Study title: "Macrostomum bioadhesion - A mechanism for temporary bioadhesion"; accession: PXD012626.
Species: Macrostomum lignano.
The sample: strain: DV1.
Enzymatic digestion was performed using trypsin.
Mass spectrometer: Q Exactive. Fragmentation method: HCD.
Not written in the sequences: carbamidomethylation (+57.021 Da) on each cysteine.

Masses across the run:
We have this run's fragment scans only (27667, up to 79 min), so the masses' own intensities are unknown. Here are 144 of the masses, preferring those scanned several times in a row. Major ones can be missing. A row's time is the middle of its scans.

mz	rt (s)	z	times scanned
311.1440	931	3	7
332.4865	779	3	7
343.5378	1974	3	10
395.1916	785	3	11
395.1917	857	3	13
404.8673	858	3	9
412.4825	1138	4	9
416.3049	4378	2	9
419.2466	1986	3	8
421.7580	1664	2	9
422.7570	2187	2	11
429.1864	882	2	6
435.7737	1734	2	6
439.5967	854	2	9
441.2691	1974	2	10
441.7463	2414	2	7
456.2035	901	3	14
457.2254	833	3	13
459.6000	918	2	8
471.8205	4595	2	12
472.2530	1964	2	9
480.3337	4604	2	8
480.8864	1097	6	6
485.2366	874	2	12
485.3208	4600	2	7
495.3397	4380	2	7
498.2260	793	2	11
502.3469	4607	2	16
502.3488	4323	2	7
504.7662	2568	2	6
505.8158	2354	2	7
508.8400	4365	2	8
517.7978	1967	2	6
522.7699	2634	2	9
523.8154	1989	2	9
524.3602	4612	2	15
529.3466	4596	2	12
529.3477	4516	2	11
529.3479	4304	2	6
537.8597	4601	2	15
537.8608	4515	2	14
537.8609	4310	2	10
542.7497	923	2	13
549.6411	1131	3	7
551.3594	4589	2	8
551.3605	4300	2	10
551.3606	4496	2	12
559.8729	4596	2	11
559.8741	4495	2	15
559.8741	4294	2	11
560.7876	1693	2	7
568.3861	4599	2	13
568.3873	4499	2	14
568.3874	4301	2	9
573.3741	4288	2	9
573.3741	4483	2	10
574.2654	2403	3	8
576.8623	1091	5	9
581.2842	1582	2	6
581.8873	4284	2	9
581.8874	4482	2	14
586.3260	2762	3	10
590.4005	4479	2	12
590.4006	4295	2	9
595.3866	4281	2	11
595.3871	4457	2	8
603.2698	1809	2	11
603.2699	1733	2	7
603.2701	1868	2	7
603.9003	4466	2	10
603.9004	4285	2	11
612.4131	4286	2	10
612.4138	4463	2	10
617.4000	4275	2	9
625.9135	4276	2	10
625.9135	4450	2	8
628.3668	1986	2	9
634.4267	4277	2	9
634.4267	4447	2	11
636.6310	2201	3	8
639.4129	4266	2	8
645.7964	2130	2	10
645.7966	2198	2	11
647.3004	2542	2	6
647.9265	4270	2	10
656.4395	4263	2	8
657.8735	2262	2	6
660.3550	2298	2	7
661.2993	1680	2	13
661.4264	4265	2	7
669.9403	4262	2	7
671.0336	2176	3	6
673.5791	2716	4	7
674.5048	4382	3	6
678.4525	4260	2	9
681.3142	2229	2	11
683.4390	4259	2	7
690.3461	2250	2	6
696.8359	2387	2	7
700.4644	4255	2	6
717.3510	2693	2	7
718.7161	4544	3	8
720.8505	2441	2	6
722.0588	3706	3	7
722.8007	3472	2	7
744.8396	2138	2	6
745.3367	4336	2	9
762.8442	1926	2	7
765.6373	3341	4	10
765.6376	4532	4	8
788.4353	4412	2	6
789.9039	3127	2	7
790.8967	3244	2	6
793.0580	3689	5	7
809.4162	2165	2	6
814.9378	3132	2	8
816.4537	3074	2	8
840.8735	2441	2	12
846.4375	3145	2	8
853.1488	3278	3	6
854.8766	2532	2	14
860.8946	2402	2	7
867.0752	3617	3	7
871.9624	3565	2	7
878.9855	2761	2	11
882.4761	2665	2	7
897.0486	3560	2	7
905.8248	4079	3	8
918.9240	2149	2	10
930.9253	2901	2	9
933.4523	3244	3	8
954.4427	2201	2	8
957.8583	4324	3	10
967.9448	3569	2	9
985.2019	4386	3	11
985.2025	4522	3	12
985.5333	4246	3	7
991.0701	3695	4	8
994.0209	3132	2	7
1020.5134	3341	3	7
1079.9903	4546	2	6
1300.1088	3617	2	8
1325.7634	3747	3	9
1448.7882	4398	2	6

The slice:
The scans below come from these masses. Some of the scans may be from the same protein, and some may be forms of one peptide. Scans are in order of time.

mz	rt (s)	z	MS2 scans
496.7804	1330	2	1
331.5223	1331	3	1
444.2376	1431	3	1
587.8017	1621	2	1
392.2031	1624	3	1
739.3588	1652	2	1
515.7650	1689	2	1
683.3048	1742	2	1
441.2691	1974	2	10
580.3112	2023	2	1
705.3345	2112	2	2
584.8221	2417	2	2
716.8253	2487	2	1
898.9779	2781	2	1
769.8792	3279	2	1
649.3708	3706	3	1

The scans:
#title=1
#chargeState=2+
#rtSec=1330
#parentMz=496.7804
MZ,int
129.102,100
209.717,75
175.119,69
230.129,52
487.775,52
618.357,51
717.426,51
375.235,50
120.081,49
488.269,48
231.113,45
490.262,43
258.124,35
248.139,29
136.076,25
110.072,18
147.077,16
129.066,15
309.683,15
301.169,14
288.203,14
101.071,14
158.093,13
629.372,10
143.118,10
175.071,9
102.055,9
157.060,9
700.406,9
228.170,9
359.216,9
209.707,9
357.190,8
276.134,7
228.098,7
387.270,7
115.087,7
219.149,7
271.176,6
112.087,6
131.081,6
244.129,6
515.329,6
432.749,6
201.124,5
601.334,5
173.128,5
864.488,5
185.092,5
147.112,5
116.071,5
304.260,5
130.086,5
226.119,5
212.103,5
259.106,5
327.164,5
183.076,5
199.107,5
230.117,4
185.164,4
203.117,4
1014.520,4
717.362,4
Peaks accounted for: y1 = 175.119 | y2 = 288.203 | y3 = 375.235 | y4 = 490.262 | y5 = 618.357 | y5^2+ = 309.683 | y6 = 717.426 | y6^2+ = 359.216 | y7 = 864.488 | y7^2+ = 432.749 | b2 = 276.134 | y1-NH3 = 158.093 | y2-NH3 = 271.176 | y5-NH3 = 601.334 | y5-NH3^2+ = 301.169 | y6-NH3 = 700.406 | b2-H2O = 258.124 | b2-NH3 = 259.106 | b3-H2O = 357.190 | a1 = 101.071 | a2 = 248.139 | parent-H2O^2+ = 487.775 | parent-NH3^2+ = 488.269 | int SI-CO = 173.128 | int SI = 201.124 | int VK = 228.170 | int KD = 244.129 | imm. R-NH3 = 112.087 | imm. F = 120.081
Top hit: QFVKDSIR (very strong)
Source protein: Protein transport protein Sec61 subunit gamma (BOX15_Mlig007510g1, A0A267ECV8)

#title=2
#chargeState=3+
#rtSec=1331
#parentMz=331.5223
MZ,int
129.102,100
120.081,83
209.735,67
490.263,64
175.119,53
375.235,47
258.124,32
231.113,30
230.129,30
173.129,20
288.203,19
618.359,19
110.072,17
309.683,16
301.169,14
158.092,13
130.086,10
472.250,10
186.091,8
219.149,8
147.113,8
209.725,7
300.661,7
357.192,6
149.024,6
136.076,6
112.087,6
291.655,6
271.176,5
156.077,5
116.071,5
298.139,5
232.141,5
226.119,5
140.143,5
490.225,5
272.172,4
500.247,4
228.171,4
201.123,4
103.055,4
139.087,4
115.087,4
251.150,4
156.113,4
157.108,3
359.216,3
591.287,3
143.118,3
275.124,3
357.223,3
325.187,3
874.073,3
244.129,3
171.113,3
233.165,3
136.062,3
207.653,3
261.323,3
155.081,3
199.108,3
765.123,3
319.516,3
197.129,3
The same neutral mass as scan 1, in a different charge state and at about the same time. The peaks in common include scan 1's y1, y2, y3, y4, y5, y5^2+ and y6^2+.
Peaks accounted for: y1 = 175.119 | y2 = 288.203 | y3 = 375.235 | y4 = 490.263 | y5 = 618.359 | y5^2+ = 309.683 | y6^2+ = 359.216 | y1-H2O = 157.108 | y1-NH3 = 158.092 | y2-NH3 = 271.176 | y3-H2O = 357.223 | y4-H2O = 472.250 | y5-NH3^2+ = 301.169 | b2-H2O = 258.124 | b3-H2O = 357.192 | b5-H2O^2+ = 300.661 | int SI-CO = 173.129 | int SI = 201.123 | int VK = 228.171 | int KD = 244.129 | imm. R-NH3 = 112.087 | imm. F = 120.081
Top hit: QFVKDSIR (very strong)
Source protein: Protein transport protein Sec61 subunit gamma (BOX15_Mlig007510g1, A0A267ECV8)

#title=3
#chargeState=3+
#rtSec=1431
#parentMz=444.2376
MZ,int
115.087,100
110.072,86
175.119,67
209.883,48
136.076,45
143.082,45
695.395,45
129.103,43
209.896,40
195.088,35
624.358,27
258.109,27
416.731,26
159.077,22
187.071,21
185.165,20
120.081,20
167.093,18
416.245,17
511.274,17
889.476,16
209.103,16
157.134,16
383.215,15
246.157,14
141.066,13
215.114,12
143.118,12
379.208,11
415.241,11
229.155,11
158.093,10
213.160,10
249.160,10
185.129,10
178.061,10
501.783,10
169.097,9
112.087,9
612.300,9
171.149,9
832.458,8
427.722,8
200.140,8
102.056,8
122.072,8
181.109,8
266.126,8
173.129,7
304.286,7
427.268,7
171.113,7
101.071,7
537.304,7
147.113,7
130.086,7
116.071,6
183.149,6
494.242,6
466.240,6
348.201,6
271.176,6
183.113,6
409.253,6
Peaks accounted for: y1 = 175.119 | y2 = 246.157 | y3 = 383.215 | y4 = 511.274 | y5 = 624.358 | y6 = 695.395 | y6^2+ = 348.201 | y7 = 832.458 | y7^2+ = 416.731 | y8 = 889.476 | y9^2+ = 501.783 | y10^2+ = 537.304 | b2 = 143.082 | b3 = 258.109 | y1-NH3 = 158.093 | b10-NH3^2+ = 466.240 | a2 = 115.087 | int LG-CO = 143.118 | int AL-CO = 157.134 | int AD-CO = 159.077 | int GH-CO = 167.093 | int LG = 171.113 | int HA-CO = 181.109 | int AL = 185.129 | int AD = 187.071 | int GH = 195.088 | int HA = 209.103 | int QH = 266.126 | int LQH = 379.208 | imm. Q = 101.071 | imm. H = 110.072 | imm. R-NH3 = 112.087
Top hit: AADALGHALQHAR (very strong)
Source protein: EF-hand domain-containing protein (BOX15_Mlig019152g1, A0A267GYJ0)

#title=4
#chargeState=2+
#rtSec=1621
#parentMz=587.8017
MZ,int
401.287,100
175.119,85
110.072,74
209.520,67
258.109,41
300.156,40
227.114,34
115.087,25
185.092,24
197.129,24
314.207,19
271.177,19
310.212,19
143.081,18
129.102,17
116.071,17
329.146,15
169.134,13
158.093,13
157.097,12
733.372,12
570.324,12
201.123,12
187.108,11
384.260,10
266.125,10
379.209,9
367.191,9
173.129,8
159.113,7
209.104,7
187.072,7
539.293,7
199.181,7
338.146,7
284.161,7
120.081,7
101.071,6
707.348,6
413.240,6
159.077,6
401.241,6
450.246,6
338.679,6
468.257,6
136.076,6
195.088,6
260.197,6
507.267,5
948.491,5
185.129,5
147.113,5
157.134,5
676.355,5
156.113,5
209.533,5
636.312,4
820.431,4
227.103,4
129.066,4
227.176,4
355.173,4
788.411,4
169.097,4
Compared with scan 3, this peptide measures about 156.10 Da lighter. Recurring here: scan 3's b2 and b3. Shifted by that mass: scan 3's y3 to 227.114 (y2 here), y4 to 355.173 (y3 here), y5 to 468.257 (y4 here), y6 to 539.293 (y5 here), y7 to 676.355 (y6 here).
Peaks accounted for: y2 = 227.114 | y3 = 355.173 | y4 = 468.257 | y5 = 539.293 | y6 = 676.355 | y6^2+ = 338.679 | y7 = 733.372 | y7^2+ = 367.191 | b2 = 143.081 | b3 = 258.109 | b4 = 329.146 | b7 = 636.312 | b8 = 707.348 | b9 = 820.431 | b10 = 948.491 | y2-H2O = 209.104 | y3-NH3 = 338.146 | y4-H2O = 450.246 | a2 = 115.087 | int GHA = 266.125 | int DAL = 300.156 | int LQH = 379.209 | imm. Q = 101.071 | imm. H = 110.072
Top hit: AADALGHALQHA (very strong)
Source protein: EF-hand domain-containing protein (BOX15_Mlig019152g1, A0A267GYJ0)

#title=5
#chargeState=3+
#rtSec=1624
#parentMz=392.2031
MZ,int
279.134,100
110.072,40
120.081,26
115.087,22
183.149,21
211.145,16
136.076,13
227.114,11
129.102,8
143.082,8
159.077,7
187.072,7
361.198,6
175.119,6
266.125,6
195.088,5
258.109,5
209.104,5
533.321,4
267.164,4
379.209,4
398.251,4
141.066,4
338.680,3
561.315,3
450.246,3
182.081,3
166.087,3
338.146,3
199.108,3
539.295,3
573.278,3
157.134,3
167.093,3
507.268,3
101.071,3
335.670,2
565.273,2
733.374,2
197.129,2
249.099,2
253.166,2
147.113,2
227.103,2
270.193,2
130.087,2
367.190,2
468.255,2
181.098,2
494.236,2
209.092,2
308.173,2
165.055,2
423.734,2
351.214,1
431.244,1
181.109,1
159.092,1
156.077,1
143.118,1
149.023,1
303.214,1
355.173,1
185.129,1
The same neutral mass as scan 4, at another charge and at about the same time. Recurring here: scan 4's b3, y2, y3, y4, y5, y6^2+, y7 and y7^2+.
Peaks accounted for: y2 = 227.114 | y3 = 355.173 | y4 = 468.255 | y5 = 539.295 | y6^2+ = 338.680 | y7 = 733.374 | y7^2+ = 367.190 | y8^2+ = 423.734 | b2 = 143.082 | b3 = 258.109 | y2-H2O = 209.104 | y3-NH3 = 338.146 | y4-H2O = 450.246 | a2 = 115.087 | int GHA = 266.125 | int LGH = 308.173 | int LQH = 379.209 | imm. Q = 101.071 | imm. H = 110.072
Top hit: AADALGHALQHA (very strong)
Source protein: EF-hand domain-containing protein (BOX15_Mlig019152g1, A0A267GYJ0)

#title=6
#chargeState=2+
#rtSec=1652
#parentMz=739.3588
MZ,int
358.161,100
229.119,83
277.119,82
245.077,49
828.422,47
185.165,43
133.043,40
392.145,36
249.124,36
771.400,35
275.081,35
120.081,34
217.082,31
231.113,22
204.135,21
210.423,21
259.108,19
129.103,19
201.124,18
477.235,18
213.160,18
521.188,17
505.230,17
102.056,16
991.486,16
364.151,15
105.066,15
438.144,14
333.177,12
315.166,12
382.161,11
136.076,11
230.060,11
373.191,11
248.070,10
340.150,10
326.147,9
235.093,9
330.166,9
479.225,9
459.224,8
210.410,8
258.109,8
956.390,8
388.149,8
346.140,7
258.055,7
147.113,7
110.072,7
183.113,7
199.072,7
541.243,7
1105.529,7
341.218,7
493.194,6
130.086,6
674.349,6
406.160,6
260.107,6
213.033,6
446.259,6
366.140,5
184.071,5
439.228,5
Peaks accounted for: y1 = 147.113 | y2 = 204.135 | y3 = 333.177 | y4 = 446.259 | y7 = 674.349 | y8 = 771.400 | y9 = 828.422 | y10 = 991.486 | y11 = 1105.529 | b2 = 213.160 | b3 = 373.191 | y1-H2O = 129.103 | y1-NH3 = 130.086 | y3-H2O = 315.166 | a2 = 185.165 | int PGGN = 326.147 | int CNY = 438.144 | int PGGNI = 439.228 | imm. E = 102.056 | imm. C(cam) = 133.043 | imm. Y = 136.076
Top hit: LVCNYGPGGNIEGK (very strong)
Source protein: ShKT domain-containing protein (A0A1I8IW12)

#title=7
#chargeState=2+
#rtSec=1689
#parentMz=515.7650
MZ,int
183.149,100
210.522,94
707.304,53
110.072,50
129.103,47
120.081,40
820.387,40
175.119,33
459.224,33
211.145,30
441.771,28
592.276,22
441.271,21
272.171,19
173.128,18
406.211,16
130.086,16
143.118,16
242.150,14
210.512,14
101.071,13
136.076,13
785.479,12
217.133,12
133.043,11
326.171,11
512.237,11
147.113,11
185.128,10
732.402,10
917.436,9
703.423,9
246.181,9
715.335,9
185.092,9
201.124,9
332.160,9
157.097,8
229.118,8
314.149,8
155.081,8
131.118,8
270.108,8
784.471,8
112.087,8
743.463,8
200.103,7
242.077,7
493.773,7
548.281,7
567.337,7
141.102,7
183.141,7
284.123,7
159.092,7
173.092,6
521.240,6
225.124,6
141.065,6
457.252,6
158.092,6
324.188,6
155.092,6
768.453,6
Peaks accounted for: y1 = 147.113 | y2 = 246.181 | y3 = 406.211 | y4 = 521.240 | y5 = 592.276 | y6 = 707.304 | y7 = 820.387 | y8 = 917.436 | y8^2+ = 459.224 | b2 = 211.145 | y1-H2O = 129.103 | y1-NH3 = 130.086 | a2 = 183.149 | int PID = 326.171 | int PIDAD = 512.237 | imm. C(cam) = 133.043
Top hit: LPIDADCVK (very strong)
Source protein: EF-hand domain-containing protein (BOX15_Mlig019152g1, A0A267GYJ0)

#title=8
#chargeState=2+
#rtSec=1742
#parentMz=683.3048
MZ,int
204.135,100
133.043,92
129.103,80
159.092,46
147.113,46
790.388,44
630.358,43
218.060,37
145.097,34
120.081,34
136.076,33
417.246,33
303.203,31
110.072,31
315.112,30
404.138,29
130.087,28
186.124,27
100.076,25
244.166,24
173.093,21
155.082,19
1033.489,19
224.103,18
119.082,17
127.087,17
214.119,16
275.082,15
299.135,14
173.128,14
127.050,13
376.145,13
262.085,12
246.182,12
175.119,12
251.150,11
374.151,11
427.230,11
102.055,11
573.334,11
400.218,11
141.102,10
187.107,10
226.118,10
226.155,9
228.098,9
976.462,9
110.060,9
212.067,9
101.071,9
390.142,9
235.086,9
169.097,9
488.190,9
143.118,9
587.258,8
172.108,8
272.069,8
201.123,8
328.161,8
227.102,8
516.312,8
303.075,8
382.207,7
Peaks accounted for: y1 = 147.113 | y2 = 204.135 | y3 = 303.203 | y4 = 417.246 | y5 = 516.312 | y6 = 573.334 | y7 = 630.358 | y8 = 790.388 | y9 = 976.462 | y10 = 1033.489 | b2 = 173.093 | b4 = 390.142 | y1-H2O = 129.103 | y1-NH3 = 130.087 | y2-H2O = 186.124 | y2-NH3 = 187.107 | y4-NH3 = 400.218 | b2-H2O = 155.082 | b3-H2O = 315.112 | a2 = 145.097 | int VN = 214.119 | int CG = 218.060 | int TC = 262.085 | int CGG = 275.082 | int GGVN = 328.161 | int CGGV = 374.151 | int CGW = 404.138 | imm. C(cam) = 133.043 | imm. W = 159.092
Top hit: ATCGWCGGVNVGK (very strong)
Source protein: ShKT domain-containing protein (A0A1I8IW12)

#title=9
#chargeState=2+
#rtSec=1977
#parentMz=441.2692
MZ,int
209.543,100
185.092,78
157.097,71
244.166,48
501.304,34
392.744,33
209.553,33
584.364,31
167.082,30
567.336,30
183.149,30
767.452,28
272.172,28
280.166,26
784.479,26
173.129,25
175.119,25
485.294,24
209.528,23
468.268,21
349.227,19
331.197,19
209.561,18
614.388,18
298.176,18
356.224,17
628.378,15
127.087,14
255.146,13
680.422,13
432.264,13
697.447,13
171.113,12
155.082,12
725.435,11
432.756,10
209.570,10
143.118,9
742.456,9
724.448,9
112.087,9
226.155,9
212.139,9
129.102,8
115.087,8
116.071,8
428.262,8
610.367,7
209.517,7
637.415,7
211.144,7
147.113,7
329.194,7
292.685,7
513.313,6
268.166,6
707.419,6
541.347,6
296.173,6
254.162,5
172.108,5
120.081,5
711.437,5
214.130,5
Peaks accounted for: y1 = 175.119 | y2 = 272.172 | y6 = 784.479 | y6^2+ = 392.744 | b2 = 226.155 | b5 = 610.367 | b6 = 707.419 | y2-H2O = 254.162 | y2-NH3 = 255.146 | y6-NH3 = 767.452 | parent-H2O^2+ = 432.264 | parent-NH3^2+ = 432.756 | imm. R-NH3 = 112.087
Top hit: PKDLRPR (very weak) / AAPTLRPR (very weak)

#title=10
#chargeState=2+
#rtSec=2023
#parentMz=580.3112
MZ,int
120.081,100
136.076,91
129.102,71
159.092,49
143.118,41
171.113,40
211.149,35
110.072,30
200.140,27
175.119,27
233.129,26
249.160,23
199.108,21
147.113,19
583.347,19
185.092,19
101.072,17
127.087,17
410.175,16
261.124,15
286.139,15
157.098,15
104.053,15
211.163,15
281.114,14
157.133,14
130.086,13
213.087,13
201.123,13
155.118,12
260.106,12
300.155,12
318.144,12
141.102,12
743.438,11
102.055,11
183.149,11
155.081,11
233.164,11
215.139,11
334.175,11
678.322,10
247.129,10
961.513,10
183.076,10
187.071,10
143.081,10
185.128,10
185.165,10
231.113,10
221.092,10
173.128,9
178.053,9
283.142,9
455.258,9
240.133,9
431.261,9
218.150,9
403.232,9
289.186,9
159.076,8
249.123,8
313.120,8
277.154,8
Peaks accounted for: y1 = 147.113 | y2 = 218.150 | y3 = 289.186 | y5 = 431.261 | y9 = 743.438 | y11 = 961.513 | b2 = 199.108 | b3 = 286.139 | y1-H2O = 129.102 | y1-NH3 = 130.086 | y2-H2O = 200.140 | y2-NH3 = 201.123 | a2 = 171.113 | imm. M = 104.053
Top hit: TPSMAAAVAAAAK (very strong)
Source protein: HMG box domain-containing protein (BOX15_Mlig032939g1, A0A267G5C4)

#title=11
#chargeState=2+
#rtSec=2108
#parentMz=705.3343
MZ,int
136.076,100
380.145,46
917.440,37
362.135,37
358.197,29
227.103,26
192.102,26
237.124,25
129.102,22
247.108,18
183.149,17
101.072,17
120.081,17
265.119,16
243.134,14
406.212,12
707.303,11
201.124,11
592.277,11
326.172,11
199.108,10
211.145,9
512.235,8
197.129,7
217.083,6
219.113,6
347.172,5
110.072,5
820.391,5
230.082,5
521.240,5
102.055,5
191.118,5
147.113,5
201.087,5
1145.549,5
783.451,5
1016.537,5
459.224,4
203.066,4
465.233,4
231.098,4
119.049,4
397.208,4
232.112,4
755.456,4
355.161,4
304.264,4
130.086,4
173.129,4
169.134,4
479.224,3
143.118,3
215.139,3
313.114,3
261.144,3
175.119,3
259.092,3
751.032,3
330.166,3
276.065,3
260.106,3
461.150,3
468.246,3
Against scan 7, the neutral mass is about 379.14 Da heavier. Recurring here: that scan's y1, y3, y4, y5, y6, y7, y8 and y8^2+.
Peaks accounted for: y1 = 147.113 | y3 = 406.212 | y4 = 521.240 | y5 = 592.277 | y6 = 707.303 | y7 = 820.391 | y8 = 917.440 | y8^2+ = 459.224 | y10 = 1145.549 | b2 = 265.119 | b3 = 380.145 | y1-H2O = 129.102 | y1-NH3 = 130.086 | b2-H2O = 247.108 | b3-H2O = 362.135 | a2 = 237.124 | int LP-CO = 183.149 | int LP = 211.145 | int TD = 217.083 | int CV-CO = 232.112 | int CV = 260.106 | int DC = 276.065 | int DLP = 326.172 | int TDL = 330.166 | int PIDA = 397.208 | int PIDAD = 512.235 | imm. Y = 136.076
Top hit: YTDLPIDADCVK (very strong)
Source protein: EF-hand domain-containing protein (BOX15_Mlig019152g1, A0A267GYJ0)

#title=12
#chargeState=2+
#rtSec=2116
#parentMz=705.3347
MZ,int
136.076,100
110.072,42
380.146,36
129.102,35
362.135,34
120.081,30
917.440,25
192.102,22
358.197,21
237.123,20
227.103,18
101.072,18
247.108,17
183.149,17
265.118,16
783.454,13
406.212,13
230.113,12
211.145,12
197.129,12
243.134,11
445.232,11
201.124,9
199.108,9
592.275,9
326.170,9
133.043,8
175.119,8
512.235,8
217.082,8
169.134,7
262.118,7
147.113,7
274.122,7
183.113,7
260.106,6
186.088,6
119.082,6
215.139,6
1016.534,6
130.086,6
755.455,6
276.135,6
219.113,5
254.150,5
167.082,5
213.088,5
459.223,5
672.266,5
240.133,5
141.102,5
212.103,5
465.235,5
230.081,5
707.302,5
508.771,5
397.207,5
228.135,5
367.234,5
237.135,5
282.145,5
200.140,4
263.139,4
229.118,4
The same precursor as scan 11 and at about the same time. The peaks in common include that scan's b2, b3, y1, y3, y5, y6, y8 and y8^2+.
Peaks accounted for: y1 = 147.113 | y3 = 406.212 | y5 = 592.275 | y6 = 707.302 | y8 = 917.440 | y8^2+ = 459.223 | b2 = 265.118 | b3 = 380.146 | y1-H2O = 129.102 | y1-NH3 = 130.086 | b2-H2O = 247.108 | b3-H2O = 362.135 | a2 = 237.123 | int DLP = 326.170 | int PIDA = 397.207 | int PIDAD = 512.235 | int PIDADC = 672.266 | imm. C(cam) = 133.043 | imm. Y = 136.076
Top hit: YTDLPIDADCVK (very strong)
Source protein: EF-hand domain-containing protein (BOX15_Mlig019152g1, A0A267GYJ0)

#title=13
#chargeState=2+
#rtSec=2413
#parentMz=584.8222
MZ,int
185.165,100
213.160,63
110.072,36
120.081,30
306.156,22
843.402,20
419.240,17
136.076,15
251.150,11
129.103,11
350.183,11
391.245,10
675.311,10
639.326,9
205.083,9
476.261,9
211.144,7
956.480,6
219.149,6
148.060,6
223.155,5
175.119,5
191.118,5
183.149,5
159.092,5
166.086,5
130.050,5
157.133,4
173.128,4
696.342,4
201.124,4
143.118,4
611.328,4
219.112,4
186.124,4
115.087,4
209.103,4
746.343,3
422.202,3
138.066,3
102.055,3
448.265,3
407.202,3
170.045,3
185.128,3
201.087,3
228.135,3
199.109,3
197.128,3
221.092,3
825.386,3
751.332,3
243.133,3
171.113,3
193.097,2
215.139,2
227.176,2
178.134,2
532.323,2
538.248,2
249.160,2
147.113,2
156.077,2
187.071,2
Peaks accounted for: y1 = 148.060 | y2 = 205.083 | y5 = 538.248 | y6 = 675.311 | y7 = 746.343 | y8 = 843.402 | y8^2+ = 422.202 | y9 = 956.480 | b2 = 213.160 | y1-H2O = 130.050 | y2-H2O = 187.071 | y8-H2O = 825.386 | a2 = 185.165 | int LG-CO = 143.118 | int LG = 171.113 | int IP-CO = 183.149 | int GY-CO = 193.097 | int AH = 209.103 | int IP = 211.144 | int GY = 221.092 | int HL-CO = 223.155 | int HL = 251.150 | int PAH = 306.156 | int IPAH = 419.240 | int PAHLG = 476.261 | int PAHLGY = 639.326 | imm. E = 102.055 | imm. H = 110.072 | imm. Y = 136.076
Top hit: LVIPAHLGYGE (very strong)
Source protein: peptidylprolyl isomerase (A0A1I8HDY4)

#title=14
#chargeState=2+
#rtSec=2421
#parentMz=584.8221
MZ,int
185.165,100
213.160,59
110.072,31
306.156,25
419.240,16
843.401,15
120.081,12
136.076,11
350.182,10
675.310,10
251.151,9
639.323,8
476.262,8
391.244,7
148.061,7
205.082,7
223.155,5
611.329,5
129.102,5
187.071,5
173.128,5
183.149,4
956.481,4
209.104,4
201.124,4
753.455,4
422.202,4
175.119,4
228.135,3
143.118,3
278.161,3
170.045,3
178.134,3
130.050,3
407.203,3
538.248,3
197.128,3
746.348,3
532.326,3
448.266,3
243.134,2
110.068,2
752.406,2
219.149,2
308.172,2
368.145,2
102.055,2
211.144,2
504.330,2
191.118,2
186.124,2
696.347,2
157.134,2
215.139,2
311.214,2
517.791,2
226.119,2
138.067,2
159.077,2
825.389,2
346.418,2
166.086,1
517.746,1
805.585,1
Same precursor as scan 13 and at about the same time. Shared peaks include that scan's y1, y2, y5, y6, y7, y8, y8^2+ and y9.
Peaks accounted for: y1 = 148.061 | y2 = 205.082 | y3 = 368.145 | y5 = 538.248 | y6 = 675.310 | y7 = 746.348 | y8 = 843.401 | y8^2+ = 422.202 | y9 = 956.481 | b2 = 213.160 | y1-H2O = 130.050 | y2-H2O = 187.071 | y8-H2O = 825.389 | a2 = 185.165 | int IP-CO = 183.149 | int AH = 209.104 | int IP = 211.144 | int HL-CO = 223.155 | int HL = 251.151 | int PAH = 306.156 | int HLG = 308.172 | int IPAH = 419.240 | int PAHLG = 476.262 | int PAHLGY = 639.323 | imm. E = 102.055 | imm. H = 110.072 | imm. Y = 136.076
Top hit: LVIPAHLGYGE (very strong)
Source protein: peptidylprolyl isomerase (A0A1I8HDY4)

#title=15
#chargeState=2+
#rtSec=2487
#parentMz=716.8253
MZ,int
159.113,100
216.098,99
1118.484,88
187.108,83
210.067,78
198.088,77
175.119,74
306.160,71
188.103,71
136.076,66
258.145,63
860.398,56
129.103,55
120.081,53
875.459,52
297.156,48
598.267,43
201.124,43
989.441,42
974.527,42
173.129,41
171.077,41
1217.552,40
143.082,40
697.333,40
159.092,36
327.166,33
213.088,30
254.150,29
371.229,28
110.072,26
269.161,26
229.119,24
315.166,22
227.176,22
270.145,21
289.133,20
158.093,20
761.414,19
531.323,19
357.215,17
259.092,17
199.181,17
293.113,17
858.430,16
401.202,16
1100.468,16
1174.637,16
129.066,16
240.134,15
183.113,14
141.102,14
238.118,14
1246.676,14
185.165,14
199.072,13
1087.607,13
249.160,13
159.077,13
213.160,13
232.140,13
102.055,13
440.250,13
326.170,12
Peaks accounted for: y1 = 175.119 | y2 = 306.160 | y4 = 598.267 | y5 = 697.333 | y6 = 860.398 | y7 = 989.441 | y8 = 1118.484 | y9 = 1217.552 | b2 = 216.098 | b3 = 315.166 | y1-NH3 = 158.093 | y2-NH3 = 289.133 | y8-H2O = 1100.468 | b2-H2O = 198.088 | b2-NH3 = 199.072 | b3-H2O = 297.156 | a2 = 188.103 | int TV-CO = 173.129 | int TV-H2O = 183.113 | int TV = 201.124 | int VE = 229.119 | int EE = 259.092 | int EY = 293.113 | imm. E = 102.055 | imm. Y = 136.076
Top hit: NTVEEYVYEMR (very strong)
Source protein: EF-hand domain-containing protein (BOX15_Mlig019152g1, A0A267GYJ0)

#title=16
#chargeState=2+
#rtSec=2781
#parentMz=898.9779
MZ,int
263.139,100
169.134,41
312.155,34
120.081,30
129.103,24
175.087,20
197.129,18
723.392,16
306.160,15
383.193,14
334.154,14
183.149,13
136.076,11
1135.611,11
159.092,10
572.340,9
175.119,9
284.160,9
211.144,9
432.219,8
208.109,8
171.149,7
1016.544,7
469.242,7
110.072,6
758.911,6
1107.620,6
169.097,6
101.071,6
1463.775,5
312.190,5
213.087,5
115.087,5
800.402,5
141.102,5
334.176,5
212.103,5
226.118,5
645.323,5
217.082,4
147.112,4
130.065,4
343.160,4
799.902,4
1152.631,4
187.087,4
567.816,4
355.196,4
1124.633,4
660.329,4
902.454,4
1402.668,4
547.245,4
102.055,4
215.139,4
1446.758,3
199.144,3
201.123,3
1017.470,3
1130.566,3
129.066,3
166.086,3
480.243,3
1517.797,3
Peaks accounted for: y1 = 175.119 | y3 = 432.219 | y4 = 547.245 | y5 = 660.329 | y7 = 902.454 | y9 = 1130.566 | y12 = 1402.668 | y14^2+ = 799.902 | b2 = 199.144 | a2 = 171.149 | imm. Q = 101.071 | imm. E = 102.055 | y14^2+ 13C = 800.402
Top hit: VVPVSGQIDEIIDQER (strong)
Source protein: E2F/DP family winged-helix DNA-binding domain-containing protein (BOX15_Mlig000833g3, A0A267GX37)

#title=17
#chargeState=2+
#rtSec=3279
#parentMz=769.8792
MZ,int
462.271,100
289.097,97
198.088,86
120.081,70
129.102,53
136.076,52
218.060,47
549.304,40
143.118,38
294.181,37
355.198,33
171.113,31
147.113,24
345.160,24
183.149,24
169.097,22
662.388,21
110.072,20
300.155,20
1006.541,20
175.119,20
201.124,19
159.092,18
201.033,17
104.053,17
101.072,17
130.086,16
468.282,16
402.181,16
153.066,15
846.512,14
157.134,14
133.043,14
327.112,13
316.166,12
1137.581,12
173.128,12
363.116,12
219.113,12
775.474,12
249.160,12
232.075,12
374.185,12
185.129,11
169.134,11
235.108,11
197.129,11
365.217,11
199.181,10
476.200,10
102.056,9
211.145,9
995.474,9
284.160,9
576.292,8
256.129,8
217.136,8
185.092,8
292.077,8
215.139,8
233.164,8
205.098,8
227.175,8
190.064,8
Peaks accounted for: y1 = 147.113 | y2 = 294.181 | y3 = 365.217 | y4 = 462.271 | y5 = 549.304 | y6 = 662.388 | y7 = 775.474 | y8 = 846.512 | y9 = 1006.541 | y10 = 1137.581 | b2 = 218.060 | b3 = 289.097 | b4 = 402.181 | y1-H2O = 129.102 | y1-NH3 = 130.086 | a2 = 190.064 | a4 = 374.185 | int AL-CO = 157.134 | int PA = 169.097 | int LS-CO = 173.128 | int SP = 185.092 | int AL = 185.129 | int IL-CO = 199.181 | int LS = 201.124 | int AF = 219.113 | int IL = 227.175 | int CA = 232.075 | int SPA = 256.129 | int MC = 292.077 | int PAF = 316.166 | int CAL = 345.160 | int MCA = 363.116 | int CALM = 476.200 | imm. M = 104.053 | imm. F = 120.081 | imm. C(cam) = 133.043
Top hit: GCALMCAILSPAFK (very strong)
Source protein: EF-hand domain-containing protein (BOX15_Mlig019152g1, A0A267GYJ0)

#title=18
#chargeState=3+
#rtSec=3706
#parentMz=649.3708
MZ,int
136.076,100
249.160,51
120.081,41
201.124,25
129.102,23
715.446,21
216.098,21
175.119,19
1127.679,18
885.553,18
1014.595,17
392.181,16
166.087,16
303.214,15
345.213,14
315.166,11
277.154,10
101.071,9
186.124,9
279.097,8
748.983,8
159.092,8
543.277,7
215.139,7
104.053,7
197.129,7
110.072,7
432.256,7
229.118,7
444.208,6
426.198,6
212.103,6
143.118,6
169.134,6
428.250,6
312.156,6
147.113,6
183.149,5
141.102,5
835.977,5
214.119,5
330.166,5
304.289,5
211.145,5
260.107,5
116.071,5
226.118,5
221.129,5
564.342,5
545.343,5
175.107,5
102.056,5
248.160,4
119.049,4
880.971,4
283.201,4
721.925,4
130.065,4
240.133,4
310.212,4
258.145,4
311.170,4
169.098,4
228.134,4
Peaks accounted for: y1 = 175.119 | y2 = 303.214 | y3 = 432.256 | y4 = 545.343 | y6 = 715.446 | y8 = 885.553 | y9 = 1014.595 | y10 = 1127.679 | y10^2+ = 564.342 | b2 = 277.154 | b3 = 392.181 | a2 = 249.160 | int NV-CO = 186.124 | int IT-H2O = 197.129 | int DI-CO = 201.124 | int NV = 214.119 | int IT = 215.139 | int TN = 216.098 | int GIG = 228.134 | int DI = 229.118 | int EK-H2O = 240.133 | int EK = 258.145 | int YD = 279.097 | int DIT-H2O = 312.156 | int TNV = 315.166 | int DIT = 330.166 | int ITNV = 428.250 | int DITN = 444.208 | imm. E = 102.056 | imm. Y = 136.076
Top hit: IYDITNVLEGIGLIEKR (very strong)
Source protein: E2F/DP family winged-helix DNA-binding domain-containing protein (BOX15_Mlig000833g3, A0A267GX37)

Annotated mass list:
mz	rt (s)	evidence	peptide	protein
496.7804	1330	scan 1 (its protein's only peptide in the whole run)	QFVKDSIR	Protein transport protein Sec61 subunit gamma (A0A267ECV8) (rests on one peptide)
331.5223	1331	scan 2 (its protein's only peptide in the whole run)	QFVKDSIR	Protein transport protein Sec61 subunit gamma (A0A267ECV8) (rests on one peptide)
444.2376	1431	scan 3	AADALGHALQHAR	EF-hand domain-containing protein (A0A267GYJ0)
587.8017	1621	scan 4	AADALGHALQHA	EF-hand domain-containing protein (A0A267GYJ0)
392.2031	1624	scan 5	AADALGHALQHA	EF-hand domain-containing protein (A0A267GYJ0)
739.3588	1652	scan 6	LVCNYGPGGNIEGK	ShKT domain-containing protein (A0A1I8IW12)
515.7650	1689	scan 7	LPIDADCVK	EF-hand domain-containing protein (A0A267GYJ0)
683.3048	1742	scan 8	ATCGWCGGVNVGK	ShKT domain-containing protein (A0A1I8IW12)
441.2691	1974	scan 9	PKDLRPR (only a guess)	-
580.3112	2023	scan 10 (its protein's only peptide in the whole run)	TPSMAAAVAAAAK	HMG box domain-containing protein (A0A267G5C4) (rests on one peptide)
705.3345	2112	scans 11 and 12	YTDLPIDADCVK	EF-hand domain-containing protein (A0A267GYJ0)
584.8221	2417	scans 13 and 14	LVIPAHLGYGE	peptidylprolyl isomerase (A0A1I8HDY4)
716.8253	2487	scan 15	NTVEEYVYEMR	EF-hand domain-containing protein (A0A267GYJ0)
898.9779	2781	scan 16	VVPVSGQIDEIIDQER	E2F/DP family winged-helix DNA-binding domain-containing protein (A0A267GX37)
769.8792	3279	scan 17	GCALMCAILSPAFK	EF-hand domain-containing protein (A0A267GYJ0)
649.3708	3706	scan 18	IYDITNVLEGIGLIEKR	E2F/DP family winged-helix DNA-binding domain-containing protein (A0A267GX37)

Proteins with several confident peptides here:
- Scans 3, 4, 5, 7, 11, 12, 15 and 17: 6 peptides of EF-hand domain-containing protein (BOX15_Mlig019152g1, A0A267GYJ0). These scans cover residues 379-392, 578-589, 621-631 and 700-712 of its 856 residues.
- Scans 6 and 8: 2 peptides of ShKT domain-containing protein (A0A1I8IW12). These scans cover residues 178-191 and 273-285 of its 398 residues.
- Scans 16 and 18: 2 peptides of E2F/DP family winged-helix DNA-binding domain-containing protein (BOX15_Mlig000833g3, A0A267GX37). These scans cover residues 143-159 and 309-324 of its 396 residues.